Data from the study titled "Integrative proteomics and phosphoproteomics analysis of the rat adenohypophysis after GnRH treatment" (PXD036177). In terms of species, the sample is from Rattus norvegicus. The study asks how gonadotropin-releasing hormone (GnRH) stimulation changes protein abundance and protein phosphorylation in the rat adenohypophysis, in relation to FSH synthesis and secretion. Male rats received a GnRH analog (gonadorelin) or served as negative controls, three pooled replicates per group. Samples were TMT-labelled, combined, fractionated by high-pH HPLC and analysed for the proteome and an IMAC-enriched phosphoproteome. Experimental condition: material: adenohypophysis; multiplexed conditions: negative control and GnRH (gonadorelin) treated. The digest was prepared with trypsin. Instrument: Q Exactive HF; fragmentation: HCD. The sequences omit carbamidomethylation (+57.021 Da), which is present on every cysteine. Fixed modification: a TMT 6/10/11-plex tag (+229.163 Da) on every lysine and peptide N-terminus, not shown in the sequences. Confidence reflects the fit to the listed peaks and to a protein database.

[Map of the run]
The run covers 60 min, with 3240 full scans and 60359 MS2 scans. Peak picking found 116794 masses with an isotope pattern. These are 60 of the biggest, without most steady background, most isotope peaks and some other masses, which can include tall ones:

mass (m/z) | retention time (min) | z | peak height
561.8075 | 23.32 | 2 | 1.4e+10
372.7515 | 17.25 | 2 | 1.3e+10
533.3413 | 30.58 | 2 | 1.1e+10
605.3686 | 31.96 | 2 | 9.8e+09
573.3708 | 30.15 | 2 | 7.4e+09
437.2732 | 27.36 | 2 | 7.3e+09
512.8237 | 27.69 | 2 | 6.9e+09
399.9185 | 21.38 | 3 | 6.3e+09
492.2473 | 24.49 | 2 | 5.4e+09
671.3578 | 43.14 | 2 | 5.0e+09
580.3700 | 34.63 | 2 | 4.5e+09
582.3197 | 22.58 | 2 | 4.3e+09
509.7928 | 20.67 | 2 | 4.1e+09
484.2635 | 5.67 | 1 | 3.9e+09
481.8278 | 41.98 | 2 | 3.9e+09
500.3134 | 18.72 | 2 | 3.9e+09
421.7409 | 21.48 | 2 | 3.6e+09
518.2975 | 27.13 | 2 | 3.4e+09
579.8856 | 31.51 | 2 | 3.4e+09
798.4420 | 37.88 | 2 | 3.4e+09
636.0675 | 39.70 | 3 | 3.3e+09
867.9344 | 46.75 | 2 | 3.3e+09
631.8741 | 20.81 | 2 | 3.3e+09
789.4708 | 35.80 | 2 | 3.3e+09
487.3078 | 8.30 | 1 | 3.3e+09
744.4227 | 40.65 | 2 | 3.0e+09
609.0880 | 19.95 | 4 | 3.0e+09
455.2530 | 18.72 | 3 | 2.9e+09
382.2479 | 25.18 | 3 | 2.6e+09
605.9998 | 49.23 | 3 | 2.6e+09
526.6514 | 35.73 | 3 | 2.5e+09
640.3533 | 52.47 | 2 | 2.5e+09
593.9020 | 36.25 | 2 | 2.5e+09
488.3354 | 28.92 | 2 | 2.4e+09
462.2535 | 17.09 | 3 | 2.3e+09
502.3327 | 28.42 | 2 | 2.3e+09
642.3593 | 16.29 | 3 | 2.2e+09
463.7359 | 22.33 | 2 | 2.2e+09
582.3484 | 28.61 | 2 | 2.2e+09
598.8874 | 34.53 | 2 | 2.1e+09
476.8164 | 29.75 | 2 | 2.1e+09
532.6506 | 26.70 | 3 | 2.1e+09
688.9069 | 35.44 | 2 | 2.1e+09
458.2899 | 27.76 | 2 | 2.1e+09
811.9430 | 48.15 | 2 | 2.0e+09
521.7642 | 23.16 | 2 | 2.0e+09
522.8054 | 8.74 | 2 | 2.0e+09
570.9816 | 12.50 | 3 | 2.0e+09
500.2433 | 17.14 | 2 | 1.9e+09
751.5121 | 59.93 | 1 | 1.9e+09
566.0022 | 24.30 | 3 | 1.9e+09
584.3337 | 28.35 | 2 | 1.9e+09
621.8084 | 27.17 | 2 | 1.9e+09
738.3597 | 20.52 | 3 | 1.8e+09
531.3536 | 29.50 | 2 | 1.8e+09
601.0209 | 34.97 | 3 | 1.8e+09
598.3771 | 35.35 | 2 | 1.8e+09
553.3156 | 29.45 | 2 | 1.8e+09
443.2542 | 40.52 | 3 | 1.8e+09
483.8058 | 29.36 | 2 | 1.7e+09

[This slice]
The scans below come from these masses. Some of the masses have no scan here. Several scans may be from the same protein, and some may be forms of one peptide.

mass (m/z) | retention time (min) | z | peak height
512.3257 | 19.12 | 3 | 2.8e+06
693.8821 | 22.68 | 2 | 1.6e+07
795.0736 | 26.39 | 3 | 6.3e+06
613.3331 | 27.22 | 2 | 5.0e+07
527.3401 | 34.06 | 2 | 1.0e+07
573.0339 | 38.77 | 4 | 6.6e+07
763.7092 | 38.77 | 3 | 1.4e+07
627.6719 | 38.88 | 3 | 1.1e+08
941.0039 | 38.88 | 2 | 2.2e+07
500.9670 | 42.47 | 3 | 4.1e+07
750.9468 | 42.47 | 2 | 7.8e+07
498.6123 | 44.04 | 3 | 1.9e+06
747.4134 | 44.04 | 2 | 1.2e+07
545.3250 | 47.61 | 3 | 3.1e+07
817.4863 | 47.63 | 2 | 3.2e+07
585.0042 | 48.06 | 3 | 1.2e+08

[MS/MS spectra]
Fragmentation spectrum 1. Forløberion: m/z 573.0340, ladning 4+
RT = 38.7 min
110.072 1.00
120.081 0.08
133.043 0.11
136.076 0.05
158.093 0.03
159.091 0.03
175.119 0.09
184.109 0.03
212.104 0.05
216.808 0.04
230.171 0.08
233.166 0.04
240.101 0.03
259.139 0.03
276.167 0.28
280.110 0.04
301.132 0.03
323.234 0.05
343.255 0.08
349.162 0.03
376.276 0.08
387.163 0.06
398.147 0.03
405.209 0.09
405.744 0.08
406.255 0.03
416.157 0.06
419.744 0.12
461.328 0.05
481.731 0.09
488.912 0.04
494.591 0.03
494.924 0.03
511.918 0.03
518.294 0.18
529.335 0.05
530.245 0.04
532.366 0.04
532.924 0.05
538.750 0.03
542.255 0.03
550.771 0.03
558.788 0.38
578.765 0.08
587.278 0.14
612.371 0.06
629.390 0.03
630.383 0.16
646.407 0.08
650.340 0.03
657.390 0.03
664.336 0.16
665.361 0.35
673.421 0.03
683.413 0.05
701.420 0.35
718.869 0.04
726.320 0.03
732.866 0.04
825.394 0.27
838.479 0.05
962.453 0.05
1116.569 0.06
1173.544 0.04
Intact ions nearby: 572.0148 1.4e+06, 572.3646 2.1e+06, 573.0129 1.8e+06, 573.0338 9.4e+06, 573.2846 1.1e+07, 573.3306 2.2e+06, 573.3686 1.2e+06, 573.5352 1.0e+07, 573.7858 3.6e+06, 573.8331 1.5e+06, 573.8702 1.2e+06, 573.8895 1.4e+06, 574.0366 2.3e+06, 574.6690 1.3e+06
Interpreted peaks: {"175.119": "y1 +R", "276.167": "y2 +T", "405.209": "y3 +E", "518.294": "y4 +I", "665.361": "y5 +F", "825.394": "y6 +C", "962.453": "y7 +H", "481.731": "y7++", "538.750": "y8++ +N", "1173.544": "y9 +P", "587.278": "y9++", "726.320": "y11++ +YD", "343.255": "b1 +I", "529.335": "b2 +W", "630.383": "b3 +T", "701.420": "b4 +A", "838.479": "b5 +H", "419.744": "b5++", "1116.569": "b7 +YD", "558.788": "b7++", "664.336": "b9++ +PN", "732.866": "b10++ +H", "488.912": "b10+++", "542.255": "b11+++ +C", "158.093": "y1-NH3", "259.139": "y2-NH3", "578.765": "y9-NH3++", "612.371": "b3-H2O", "683.413": "b4-H2O", "673.421": "a4", "184.109": "internal PN-CO", "212.104": "internal PN", "301.132": "internal HY", "349.162": "internal PNH", "416.157": "internal HYD", "110.072": "immonium H", "120.081": "immonium F", "133.043": "immonium C(cam)", "136.076": "immonium Y", "159.091": "immonium W", "230.171": "tag ion"}
Best match: IWTAHYDPNHCFIETR (very strong, 99%)

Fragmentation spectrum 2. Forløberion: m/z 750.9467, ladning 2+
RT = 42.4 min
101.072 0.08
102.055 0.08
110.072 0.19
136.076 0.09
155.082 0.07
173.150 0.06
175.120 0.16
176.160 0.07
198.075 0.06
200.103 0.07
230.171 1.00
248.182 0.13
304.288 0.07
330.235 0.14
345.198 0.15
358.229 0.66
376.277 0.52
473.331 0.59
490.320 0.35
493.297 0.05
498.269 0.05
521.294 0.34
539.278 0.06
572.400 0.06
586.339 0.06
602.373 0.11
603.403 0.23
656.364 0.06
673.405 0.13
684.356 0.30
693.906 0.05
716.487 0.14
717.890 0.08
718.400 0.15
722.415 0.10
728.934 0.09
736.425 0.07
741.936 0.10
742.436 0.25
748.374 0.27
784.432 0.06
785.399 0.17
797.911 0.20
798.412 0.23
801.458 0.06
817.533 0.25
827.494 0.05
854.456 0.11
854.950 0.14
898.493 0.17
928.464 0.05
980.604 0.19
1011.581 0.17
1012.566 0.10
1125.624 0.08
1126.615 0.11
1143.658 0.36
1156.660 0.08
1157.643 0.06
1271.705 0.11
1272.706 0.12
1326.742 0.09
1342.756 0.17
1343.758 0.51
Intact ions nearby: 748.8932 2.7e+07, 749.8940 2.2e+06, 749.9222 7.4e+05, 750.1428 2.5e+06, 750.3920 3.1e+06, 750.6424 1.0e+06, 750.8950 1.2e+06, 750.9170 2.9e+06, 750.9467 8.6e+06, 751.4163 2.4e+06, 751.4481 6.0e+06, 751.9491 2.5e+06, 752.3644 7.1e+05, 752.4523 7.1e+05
Interpreted peaks: {"376.277": "y1 +K", "490.320": "y2 +N", "603.403": "y3 +L", "716.487": "y4 +L", "817.533": "y5 +T", "980.604": "y6 +Y", "1143.658": "y7 +Y", "358.229": "b1 +Q", "521.294": "b2 +Y", "684.356": "b3 +Y", "785.399": "b4 +T", "898.493": "b5 +L", "1011.581": "b6 +L", "1125.624": "b7 +N", "330.235": "a1", "493.297": "a2", "656.364": "a3", "741.936": "precursor-H2O++", "742.436": "precursor-NH3++", "101.072": "immonium Q", "136.076": "immonium Y", "230.171": "tag ion"}
Best match: QYYTLLNK (very strong, 99%)

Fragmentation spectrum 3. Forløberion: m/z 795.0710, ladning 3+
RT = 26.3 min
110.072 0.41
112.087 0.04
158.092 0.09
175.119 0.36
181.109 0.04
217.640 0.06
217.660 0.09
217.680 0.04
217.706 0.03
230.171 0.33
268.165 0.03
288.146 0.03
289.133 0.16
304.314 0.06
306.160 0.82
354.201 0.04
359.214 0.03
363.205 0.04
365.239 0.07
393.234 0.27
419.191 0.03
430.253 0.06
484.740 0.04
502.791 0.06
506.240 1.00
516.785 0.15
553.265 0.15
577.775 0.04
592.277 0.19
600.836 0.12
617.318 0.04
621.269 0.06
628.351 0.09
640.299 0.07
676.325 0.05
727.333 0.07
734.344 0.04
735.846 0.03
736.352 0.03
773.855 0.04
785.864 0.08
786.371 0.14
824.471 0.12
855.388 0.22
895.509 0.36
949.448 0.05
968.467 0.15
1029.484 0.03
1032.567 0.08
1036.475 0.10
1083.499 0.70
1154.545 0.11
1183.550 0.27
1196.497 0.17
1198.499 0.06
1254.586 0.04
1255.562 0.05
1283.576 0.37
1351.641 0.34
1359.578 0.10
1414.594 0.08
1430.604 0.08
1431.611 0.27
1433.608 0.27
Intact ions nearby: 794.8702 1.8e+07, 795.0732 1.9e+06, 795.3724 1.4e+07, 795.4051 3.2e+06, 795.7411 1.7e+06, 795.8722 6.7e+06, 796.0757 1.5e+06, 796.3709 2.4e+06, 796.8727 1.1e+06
Interpreted peaks: {"175.119": "y1 +R", "617.318": "y4 +QWQ", "1029.484": "y8", "1183.550": "y10 +PG", "592.277": "y10++", "1254.586": "y11 +A", "1351.641": "y12 +P", "676.325": "y12++", "359.214": "b1 +E", "430.253": "b2 +A", "628.351": "b4 +PT", "824.471": "b6 +PV", "895.509": "b7 +A", "1032.567": "b8 +H", "516.785": "b8++", "600.836": "b10++ +PA", "158.092": "y1-NH3", "506.240": "y8-H2O++", "735.846": "y13-H2O++", "968.467": "y18-H2O++", "268.165": "internal PVA", "110.072": "immonium H", "112.087": "immonium R-NH3", "230.171": "tag ion", "736.352": "y13-H2O++ isotope"}
Best match: EAPTPVAHPAPGGPEEQWQR (very strong, 99%)
Likely co-fragmented peptide: YCSSQIDAEMR, charge 2, m/z 794.87; its peaks: y2 306.160, b2 553.265, y5 621.269, b3 640.299, b4 727.333, b5 855.388, y9 1036.475, b7 1083.499, y10 1196.497, b9 1283.576

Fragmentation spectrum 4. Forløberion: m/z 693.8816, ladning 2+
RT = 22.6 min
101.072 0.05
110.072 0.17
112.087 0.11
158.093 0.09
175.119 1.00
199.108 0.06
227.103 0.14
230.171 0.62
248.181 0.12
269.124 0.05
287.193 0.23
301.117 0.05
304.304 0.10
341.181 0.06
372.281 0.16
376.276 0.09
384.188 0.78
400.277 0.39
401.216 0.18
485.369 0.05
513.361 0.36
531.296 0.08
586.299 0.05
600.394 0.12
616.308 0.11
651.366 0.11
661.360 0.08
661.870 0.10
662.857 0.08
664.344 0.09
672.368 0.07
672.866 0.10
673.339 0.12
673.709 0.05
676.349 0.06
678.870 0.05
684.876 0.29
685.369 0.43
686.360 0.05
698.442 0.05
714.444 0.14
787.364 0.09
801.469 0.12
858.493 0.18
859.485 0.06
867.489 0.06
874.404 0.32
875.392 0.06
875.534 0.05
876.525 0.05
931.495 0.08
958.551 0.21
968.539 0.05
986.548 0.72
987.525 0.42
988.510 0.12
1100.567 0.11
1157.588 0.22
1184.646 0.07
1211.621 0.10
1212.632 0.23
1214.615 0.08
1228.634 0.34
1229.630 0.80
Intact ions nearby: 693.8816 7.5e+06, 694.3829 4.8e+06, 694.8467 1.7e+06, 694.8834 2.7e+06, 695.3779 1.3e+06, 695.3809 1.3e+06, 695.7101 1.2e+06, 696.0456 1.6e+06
Interpreted peaks: {"175.119": "y1 +R", "401.216": "y3 +PE", "586.299": "y5 +GQ", "787.364": "y7 +NS", "874.404": "y8 +S", "1100.567": "y10 +LL", "287.193": "b1 +G", "400.277": "b2 +L", "513.361": "b3 +L", "600.394": "b4 +S", "714.444": "b5 +N", "801.469": "b6 +S", "858.493": "b7 +G", "986.548": "b8 +Q", "1212.632": "b10 +PE", "158.093": "y1-NH3", "384.188": "y3-NH3", "968.539": "b8-H2O", "372.281": "a2", "485.369": "a3", "958.551": "a8", "1184.646": "a10", "684.876": "precursor-H2O++", "685.369": "precursor-NH3++", "199.108": "internal PE-CO", "227.103": "internal PE", "101.072": "immonium Q", "112.087": "immonium R-NH3", "230.171": "tag ion"}
Best match: GLLSNSGQPER (very strong, 99%)

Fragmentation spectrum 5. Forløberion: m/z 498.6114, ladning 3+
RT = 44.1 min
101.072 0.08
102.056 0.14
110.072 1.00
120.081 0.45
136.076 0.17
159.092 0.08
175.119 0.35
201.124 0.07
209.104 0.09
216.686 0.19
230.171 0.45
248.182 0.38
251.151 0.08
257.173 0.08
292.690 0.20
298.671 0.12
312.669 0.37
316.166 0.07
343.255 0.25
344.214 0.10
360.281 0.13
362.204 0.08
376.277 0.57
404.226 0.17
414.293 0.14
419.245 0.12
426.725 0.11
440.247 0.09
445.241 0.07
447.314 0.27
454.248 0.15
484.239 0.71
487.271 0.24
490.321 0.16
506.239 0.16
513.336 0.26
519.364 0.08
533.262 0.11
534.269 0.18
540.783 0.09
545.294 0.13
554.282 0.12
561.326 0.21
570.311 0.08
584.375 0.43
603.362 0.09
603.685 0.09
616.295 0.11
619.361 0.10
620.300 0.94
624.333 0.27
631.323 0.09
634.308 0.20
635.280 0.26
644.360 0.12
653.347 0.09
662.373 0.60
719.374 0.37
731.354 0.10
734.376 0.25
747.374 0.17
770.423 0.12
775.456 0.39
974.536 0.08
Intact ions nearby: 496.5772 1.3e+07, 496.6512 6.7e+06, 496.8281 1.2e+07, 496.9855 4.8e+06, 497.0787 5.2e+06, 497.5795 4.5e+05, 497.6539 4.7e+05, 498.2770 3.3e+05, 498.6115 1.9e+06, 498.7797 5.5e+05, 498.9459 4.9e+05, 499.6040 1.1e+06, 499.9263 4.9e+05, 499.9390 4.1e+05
Interpreted peaks: {"175.119": "y1 +R", "404.226": "y3 +QT", "620.300": "y5 +SE", "719.374": "y6 +V", "343.255": "b1 +L", "561.326": "b2 +W[+31.9898]", "662.373": "b3 +T", "775.456": "b4 +L", "644.360": "b3-H2O", "101.072": "immonium Q", "102.056": "immonium E", "159.092": "immonium W", "230.171": "tag ion"}
Best match: LW[+31.9898]TLVSEQTR (strong, 90%)

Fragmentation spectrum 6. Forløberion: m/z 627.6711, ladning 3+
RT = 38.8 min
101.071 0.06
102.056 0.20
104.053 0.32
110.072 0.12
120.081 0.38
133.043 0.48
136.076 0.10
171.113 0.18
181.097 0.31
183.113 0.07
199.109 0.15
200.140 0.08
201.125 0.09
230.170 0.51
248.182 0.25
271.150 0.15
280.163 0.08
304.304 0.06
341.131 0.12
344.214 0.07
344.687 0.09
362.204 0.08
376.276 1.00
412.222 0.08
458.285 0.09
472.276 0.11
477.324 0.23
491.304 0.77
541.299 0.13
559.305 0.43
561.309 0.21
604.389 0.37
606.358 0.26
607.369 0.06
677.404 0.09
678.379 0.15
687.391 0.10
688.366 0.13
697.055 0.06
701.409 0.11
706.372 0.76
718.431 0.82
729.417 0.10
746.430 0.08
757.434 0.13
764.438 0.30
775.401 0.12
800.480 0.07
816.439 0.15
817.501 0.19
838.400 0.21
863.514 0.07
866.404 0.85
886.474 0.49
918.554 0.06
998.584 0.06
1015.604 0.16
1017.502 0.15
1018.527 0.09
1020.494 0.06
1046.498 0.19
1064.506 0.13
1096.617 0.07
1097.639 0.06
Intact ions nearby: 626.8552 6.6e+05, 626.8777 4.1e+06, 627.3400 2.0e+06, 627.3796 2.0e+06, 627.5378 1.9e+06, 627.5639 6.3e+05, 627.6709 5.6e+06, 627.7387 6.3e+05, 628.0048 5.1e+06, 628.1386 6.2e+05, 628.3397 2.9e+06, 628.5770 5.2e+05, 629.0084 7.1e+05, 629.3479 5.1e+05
Interpreted peaks: {"376.276": "y1 +K", "491.304": "y2 +D", "604.389": "y3 +L", "718.431": "y4 +N", "817.501": "y5 +V", "918.554": "y6 +T", "1015.604": "y7 +P", "344.214": "b1 +N", "472.276": "b2 +Q", "559.305": "b3 +S", "706.372": "b4 +F", "866.404": "b5 +C", "1064.506": "b7 +PT", "701.409": "y4-NH3", "800.480": "y5-NH3", "998.584": "y7-NH3", "541.299": "b3-H2O", "688.366": "b4-H2O", "1046.498": "b7-H2O", "678.379": "a4", "171.113": "internal PT-CO", "181.097": "internal PT-H2O", "183.113": "internal TV-H2O", "199.109": "internal PT", "201.125": "internal TV", "412.222": "internal PTVN", "101.071": "immonium Q", "120.081": "immonium F", "133.043": "immonium C(cam)", "230.170": "tag ion"}
Best match: NQSFCPTVNLDK (very strong, 99%)

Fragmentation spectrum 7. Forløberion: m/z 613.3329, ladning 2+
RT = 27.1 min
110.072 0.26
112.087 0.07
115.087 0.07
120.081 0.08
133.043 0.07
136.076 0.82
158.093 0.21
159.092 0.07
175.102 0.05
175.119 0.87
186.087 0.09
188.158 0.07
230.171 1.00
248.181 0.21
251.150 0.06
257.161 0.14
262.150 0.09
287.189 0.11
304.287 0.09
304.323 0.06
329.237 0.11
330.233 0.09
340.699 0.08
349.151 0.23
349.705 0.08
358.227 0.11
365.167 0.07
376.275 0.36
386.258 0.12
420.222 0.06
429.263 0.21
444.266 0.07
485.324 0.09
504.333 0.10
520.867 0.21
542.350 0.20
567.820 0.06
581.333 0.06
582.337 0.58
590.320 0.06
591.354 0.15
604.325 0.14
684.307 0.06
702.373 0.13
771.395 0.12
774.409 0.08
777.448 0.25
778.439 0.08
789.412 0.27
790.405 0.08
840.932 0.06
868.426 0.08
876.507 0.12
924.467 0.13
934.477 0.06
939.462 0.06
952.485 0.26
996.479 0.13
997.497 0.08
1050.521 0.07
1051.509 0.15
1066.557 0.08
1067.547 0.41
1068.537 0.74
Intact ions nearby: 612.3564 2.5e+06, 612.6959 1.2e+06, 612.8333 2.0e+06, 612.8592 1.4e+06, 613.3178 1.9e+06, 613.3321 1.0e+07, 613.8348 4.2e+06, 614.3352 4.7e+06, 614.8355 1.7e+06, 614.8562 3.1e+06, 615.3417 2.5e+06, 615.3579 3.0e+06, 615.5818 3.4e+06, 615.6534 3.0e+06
Interpreted peaks: {"175.119": "y1 +R", "684.307": "y5", "868.426": "y7 +AI", "939.462": "y8 +A", "287.189": "b1 +G", "358.227": "b2 +A", "429.263": "b3 +A", "542.350": "b4 +I", "702.373": "b5 +C", "789.412": "b6 +S", "952.485": "b7 +Y", "158.093": "y1-NH3", "257.161": "y2-NH3", "420.222": "y3-NH3", "771.395": "b6-H2O", "934.477": "b7-H2O", "330.233": "a2", "604.325": "precursor-H2O++", "112.087": "immonium R-NH3", "133.043": "immonium C(cam)", "136.076": "immonium Y", "230.171": "tag ion"}
Best match: GAAICSYVR (very strong, 99%)

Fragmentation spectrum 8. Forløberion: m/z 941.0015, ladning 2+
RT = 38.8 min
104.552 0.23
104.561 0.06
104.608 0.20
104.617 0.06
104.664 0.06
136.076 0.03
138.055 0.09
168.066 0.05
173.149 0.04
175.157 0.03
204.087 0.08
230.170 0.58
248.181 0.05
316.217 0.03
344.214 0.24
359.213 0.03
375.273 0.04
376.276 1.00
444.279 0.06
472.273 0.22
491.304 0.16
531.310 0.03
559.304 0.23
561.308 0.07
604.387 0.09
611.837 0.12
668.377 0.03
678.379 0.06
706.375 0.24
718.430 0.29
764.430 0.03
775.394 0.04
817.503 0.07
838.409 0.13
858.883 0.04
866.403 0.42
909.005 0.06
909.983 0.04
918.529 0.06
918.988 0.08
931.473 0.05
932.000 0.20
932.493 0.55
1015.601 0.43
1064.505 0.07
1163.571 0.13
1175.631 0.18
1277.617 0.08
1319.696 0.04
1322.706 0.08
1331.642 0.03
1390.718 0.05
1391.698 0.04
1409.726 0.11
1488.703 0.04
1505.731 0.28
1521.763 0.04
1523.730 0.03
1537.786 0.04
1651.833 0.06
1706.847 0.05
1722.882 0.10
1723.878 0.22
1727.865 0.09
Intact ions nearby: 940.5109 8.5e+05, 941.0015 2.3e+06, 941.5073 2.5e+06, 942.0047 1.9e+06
The same neutral mass as scan 6, in a different charge state and at about the same time. Shared peaks include that scan's b5, b7, y1, y2, y3, y4, y5 and y7.
Interpreted peaks: {"376.276": "y1 +K", "491.304": "y2 +D", "604.387": "y3 +L", "718.430": "y4 +N", "817.503": "y5 +V", "1015.601": "y7 +PT", "1175.631": "y8 +C", "1322.706": "y9 +F", "1409.726": "y10 +S", "1537.786": "y11 +Q", "344.214": "b1 +N", "472.273": "b2 +Q", "559.304": "b3 +S", "706.375": "b4 +F", "866.403": "b5 +C", "1064.505": "b7 +PT", "1163.571": "b8 +V", "1277.617": "b9 +N", "1505.731": "b11 +LD", "1488.703": "b11-NH3", "316.217": "a1", "444.279": "a2", "531.310": "a3", "678.379": "a4", "838.409": "a5", "932.000": "precursor-H2O++", "932.493": "precursor-NH3++", "230.170": "tag ion"}
Best match: NQSFCPTVNLDK (very strong, 99%)

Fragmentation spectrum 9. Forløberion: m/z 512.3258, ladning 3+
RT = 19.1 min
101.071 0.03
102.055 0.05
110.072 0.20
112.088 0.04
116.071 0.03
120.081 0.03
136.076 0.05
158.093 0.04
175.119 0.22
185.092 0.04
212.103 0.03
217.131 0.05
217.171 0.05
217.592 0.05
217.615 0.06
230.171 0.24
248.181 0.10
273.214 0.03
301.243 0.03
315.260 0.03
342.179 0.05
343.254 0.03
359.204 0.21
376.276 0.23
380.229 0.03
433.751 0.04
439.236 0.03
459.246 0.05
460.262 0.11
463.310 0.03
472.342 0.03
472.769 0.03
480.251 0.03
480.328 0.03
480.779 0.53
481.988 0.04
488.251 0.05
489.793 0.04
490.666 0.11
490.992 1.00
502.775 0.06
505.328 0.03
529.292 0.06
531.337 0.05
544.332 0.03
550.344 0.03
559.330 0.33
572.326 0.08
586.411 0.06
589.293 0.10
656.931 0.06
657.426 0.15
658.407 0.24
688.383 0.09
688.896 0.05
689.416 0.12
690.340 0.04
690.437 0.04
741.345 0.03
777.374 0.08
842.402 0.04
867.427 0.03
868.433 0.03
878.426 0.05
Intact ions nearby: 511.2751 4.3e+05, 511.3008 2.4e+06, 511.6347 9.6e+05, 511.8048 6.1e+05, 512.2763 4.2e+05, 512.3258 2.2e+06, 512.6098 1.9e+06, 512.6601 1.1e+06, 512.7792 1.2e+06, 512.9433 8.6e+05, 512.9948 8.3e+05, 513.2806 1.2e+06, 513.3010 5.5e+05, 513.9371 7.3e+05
Interpreted peaks: {"376.276": "y1 +K", "586.411": "y3 +PI", "472.342": "y4++ +K", "273.214": "a1", "490.992": "precursor-CH4SO+++", "230.171": "tag ion"}
Best match: AGM[+15.9949]SKPIK (strong, 90%)
Likely co-fragmented peptide: ETVVTSTTEPSR, charge 3, m/z 512.61; its peaks: y1 175.119, y3 359.204, b2 460.262, b3 559.330, y5 589.293, y6 690.340, y7 777.374, y8 878.426

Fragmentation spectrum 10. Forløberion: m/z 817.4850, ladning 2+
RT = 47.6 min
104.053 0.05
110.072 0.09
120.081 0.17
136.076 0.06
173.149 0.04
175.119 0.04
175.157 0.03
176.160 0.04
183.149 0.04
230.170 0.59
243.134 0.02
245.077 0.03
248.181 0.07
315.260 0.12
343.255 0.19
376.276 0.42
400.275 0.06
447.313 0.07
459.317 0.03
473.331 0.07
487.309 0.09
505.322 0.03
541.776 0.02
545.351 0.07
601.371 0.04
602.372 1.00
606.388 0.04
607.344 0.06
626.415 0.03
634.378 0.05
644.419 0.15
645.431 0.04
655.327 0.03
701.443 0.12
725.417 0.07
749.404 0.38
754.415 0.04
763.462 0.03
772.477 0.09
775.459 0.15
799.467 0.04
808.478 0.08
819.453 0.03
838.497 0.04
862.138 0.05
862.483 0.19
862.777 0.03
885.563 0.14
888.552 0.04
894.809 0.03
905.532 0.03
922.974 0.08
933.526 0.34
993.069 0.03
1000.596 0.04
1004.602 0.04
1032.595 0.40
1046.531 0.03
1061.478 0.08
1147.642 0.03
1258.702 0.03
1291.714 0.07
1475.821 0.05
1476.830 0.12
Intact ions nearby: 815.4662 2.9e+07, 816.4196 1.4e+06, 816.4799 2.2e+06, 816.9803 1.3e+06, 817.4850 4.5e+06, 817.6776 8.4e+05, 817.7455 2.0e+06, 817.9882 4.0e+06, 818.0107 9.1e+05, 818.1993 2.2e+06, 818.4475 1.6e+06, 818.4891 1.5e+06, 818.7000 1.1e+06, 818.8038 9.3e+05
Interpreted peaks: {"376.276": "y1 +K", "505.322": "y2 +E", "602.372": "y3 +P", "701.443": "y4 +V", "772.477": "y5 +A", "885.563": "y6 +L", "1000.596": "y7 +D", "1291.714": "y10 +GSF", "343.255": "b1 +I", "400.275": "b2 +G", "487.309": "b3 +S", "634.378": "b4 +F", "749.404": "b5 +D", "862.483": "b6 +L", "933.526": "b7 +A", "1032.595": "b8 +V", "1258.702": "b10 +PE", "315.260": "a1", "459.317": "a3", "905.532": "a7", "1004.602": "a8", "808.478": "precursor-H2O++", "120.081": "immonium F", "230.170": "tag ion"}
Best match: IGSFDLAVPEK (very strong, 99%)

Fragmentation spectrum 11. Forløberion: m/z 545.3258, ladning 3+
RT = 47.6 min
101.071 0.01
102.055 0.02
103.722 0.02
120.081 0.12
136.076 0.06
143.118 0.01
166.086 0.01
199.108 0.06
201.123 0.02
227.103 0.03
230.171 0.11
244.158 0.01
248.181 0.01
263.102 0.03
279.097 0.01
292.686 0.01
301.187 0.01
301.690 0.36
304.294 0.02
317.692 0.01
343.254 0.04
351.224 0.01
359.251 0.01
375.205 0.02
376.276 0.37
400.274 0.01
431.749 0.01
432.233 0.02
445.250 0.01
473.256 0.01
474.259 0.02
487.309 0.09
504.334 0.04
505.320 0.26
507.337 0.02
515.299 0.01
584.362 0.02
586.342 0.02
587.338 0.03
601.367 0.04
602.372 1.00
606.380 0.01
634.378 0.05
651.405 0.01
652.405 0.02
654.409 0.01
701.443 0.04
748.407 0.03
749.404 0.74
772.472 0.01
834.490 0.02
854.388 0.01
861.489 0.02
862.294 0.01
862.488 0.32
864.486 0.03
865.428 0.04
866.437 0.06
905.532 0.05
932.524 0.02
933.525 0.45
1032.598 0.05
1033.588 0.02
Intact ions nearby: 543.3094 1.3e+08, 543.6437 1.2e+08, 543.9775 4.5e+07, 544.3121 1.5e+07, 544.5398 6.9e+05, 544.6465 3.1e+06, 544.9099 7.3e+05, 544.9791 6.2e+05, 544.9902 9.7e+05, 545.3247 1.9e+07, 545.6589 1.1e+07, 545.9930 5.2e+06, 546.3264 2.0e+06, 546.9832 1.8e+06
Same neutral mass as scan 10, in a different charge state and at about the same time. Shared peaks include that scan's b6, b7, b8, y1, y2, y3, y4 and y5.
Interpreted peaks: {"376.276": "y1 +K", "505.320": "y2 +E", "602.372": "y3 +P", "301.690": "y3++", "701.443": "y4 +V", "351.224": "y4++", "772.472": "y5 +A", "343.254": "b1 +I", "400.274": "b2 +G", "487.309": "b3 +S", "634.378": "b4 +F", "749.404": "b5 +D", "862.488": "b6 +L", "933.525": "b7 +A", "1032.598": "b8 +V", "359.251": "y1-NH3", "244.158": "y2-H2O++", "584.362": "y3-H2O", "292.686": "y3-H2O++", "606.380": "a4", "834.490": "a6", "905.532": "a7", "199.108": "internal PE-CO", "227.103": "internal PE", "263.102": "internal FD", "102.055": "immonium E", "120.081": "immonium F", "230.171": "tag ion"}
Best match: IGSFDLAVPEK (very strong, 99%)

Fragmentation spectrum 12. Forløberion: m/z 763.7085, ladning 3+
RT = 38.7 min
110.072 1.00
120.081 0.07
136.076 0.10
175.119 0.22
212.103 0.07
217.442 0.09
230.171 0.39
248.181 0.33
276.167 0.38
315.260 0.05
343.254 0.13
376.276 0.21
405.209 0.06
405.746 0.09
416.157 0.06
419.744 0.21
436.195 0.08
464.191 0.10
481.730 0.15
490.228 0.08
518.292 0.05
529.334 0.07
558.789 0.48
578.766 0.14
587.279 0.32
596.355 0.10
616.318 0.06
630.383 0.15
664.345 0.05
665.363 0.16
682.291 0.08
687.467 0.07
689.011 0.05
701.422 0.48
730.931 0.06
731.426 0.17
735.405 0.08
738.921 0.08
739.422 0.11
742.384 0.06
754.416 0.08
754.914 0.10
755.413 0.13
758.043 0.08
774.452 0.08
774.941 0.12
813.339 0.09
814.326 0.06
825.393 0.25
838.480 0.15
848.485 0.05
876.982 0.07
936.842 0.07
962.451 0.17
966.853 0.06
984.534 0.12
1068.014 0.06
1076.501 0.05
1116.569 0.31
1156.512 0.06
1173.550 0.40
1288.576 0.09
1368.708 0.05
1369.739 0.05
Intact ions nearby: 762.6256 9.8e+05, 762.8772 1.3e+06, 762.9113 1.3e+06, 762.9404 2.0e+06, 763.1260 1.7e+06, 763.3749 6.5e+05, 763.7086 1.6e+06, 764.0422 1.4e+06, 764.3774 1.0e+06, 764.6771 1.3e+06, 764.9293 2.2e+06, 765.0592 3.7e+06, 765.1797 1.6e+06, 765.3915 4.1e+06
Same neutral mass as scan 1, in a different charge state and at about the same time. Recurring here: scan 1's y3, y4, y5, y6, y7, y7++, y9 and y9++.
Interpreted peaks: {"175.119": "y1 +R", "276.167": "y2 +T", "405.209": "y3 +E", "518.292": "y4 +I", "665.363": "y5 +F", "825.393": "y6 +C", "962.451": "y7 +H", "481.730": "y7++", "1076.501": "y8 +N", "1173.550": "y9 +P", "587.279": "y9++", "1288.576": "y10 +D", "343.254": "b1 +I", "529.334": "b2 +W", "630.383": "b3 +T", "701.422": "b4 +A", "838.480": "b5 +H", "419.744": "b5++", "1116.569": "b7 +YD", "558.789": "b7++", "1156.512": "y9-NH3", "578.766": "y9-NH3++", "315.260": "a1", "212.103": "internal PN", "416.157": "internal HYD", "464.191": "internal DPNH", "110.072": "immonium H", "120.081": "immonium F", "136.076": "immonium Y", "230.171": "tag ion"}
Best match: IWTAHYDPNHCFIETR (very strong, 99%)

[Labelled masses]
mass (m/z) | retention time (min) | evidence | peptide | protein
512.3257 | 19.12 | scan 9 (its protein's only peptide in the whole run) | AGM[+15.9949]SKPIK | Actr10 (rests on one peptide)
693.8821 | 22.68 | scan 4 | GLLSNSGQPER | G3bp2
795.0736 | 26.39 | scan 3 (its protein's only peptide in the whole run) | EAPTPVAHPAPGGPEEQWQR | Zfp512b (rests on one peptide)
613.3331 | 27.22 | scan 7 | GAAICSYVR | Alg2
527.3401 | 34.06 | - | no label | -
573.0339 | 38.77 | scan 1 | IWTAHYDPNHCFIETR | Alg2
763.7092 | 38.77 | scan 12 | IWTAHYDPNHCFIETR | Alg2
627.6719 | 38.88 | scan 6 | NQSFCPTVNLDK | Rpl27a
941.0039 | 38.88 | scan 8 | NQSFCPTVNLDK | Rpl27a
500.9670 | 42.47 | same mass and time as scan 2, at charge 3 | QYYTLLNK | G3bp2
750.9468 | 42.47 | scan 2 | QYYTLLNK | G3bp2
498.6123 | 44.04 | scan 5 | LW[+31.9898]TLVSEQTR | Rpl27a
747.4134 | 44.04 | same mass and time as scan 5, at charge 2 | LW[+31.9898]TLVSEQTR | Rpl27a
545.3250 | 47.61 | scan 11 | IGSFDLAVPEK | Alg2
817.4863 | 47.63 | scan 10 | IGSFDLAVPEK | Alg2
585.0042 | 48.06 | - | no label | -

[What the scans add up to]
- Scans 1, 7, 10, 11 and 12: 3 peptides of Alpha-1,3/1,6-mannosyltransferase ALG2 (Alg2, A6KJG8). These scans cover residues 49-64, 85-93 and 205-215 of its 415 residues.
- Scans 2 and 4: 2 peptides of G3BP stress granule assembly factor 2 (G3bp2, A0ABK0L449). These scans cover residues 35-42 and 113-123 of its 499 residues.
- Scans 5, 6 and 8: 2 peptides of Large ribosomal subunit protein uL15 (Rpl27a, P18445). These scans cover residues 66-87 of its 148 residues.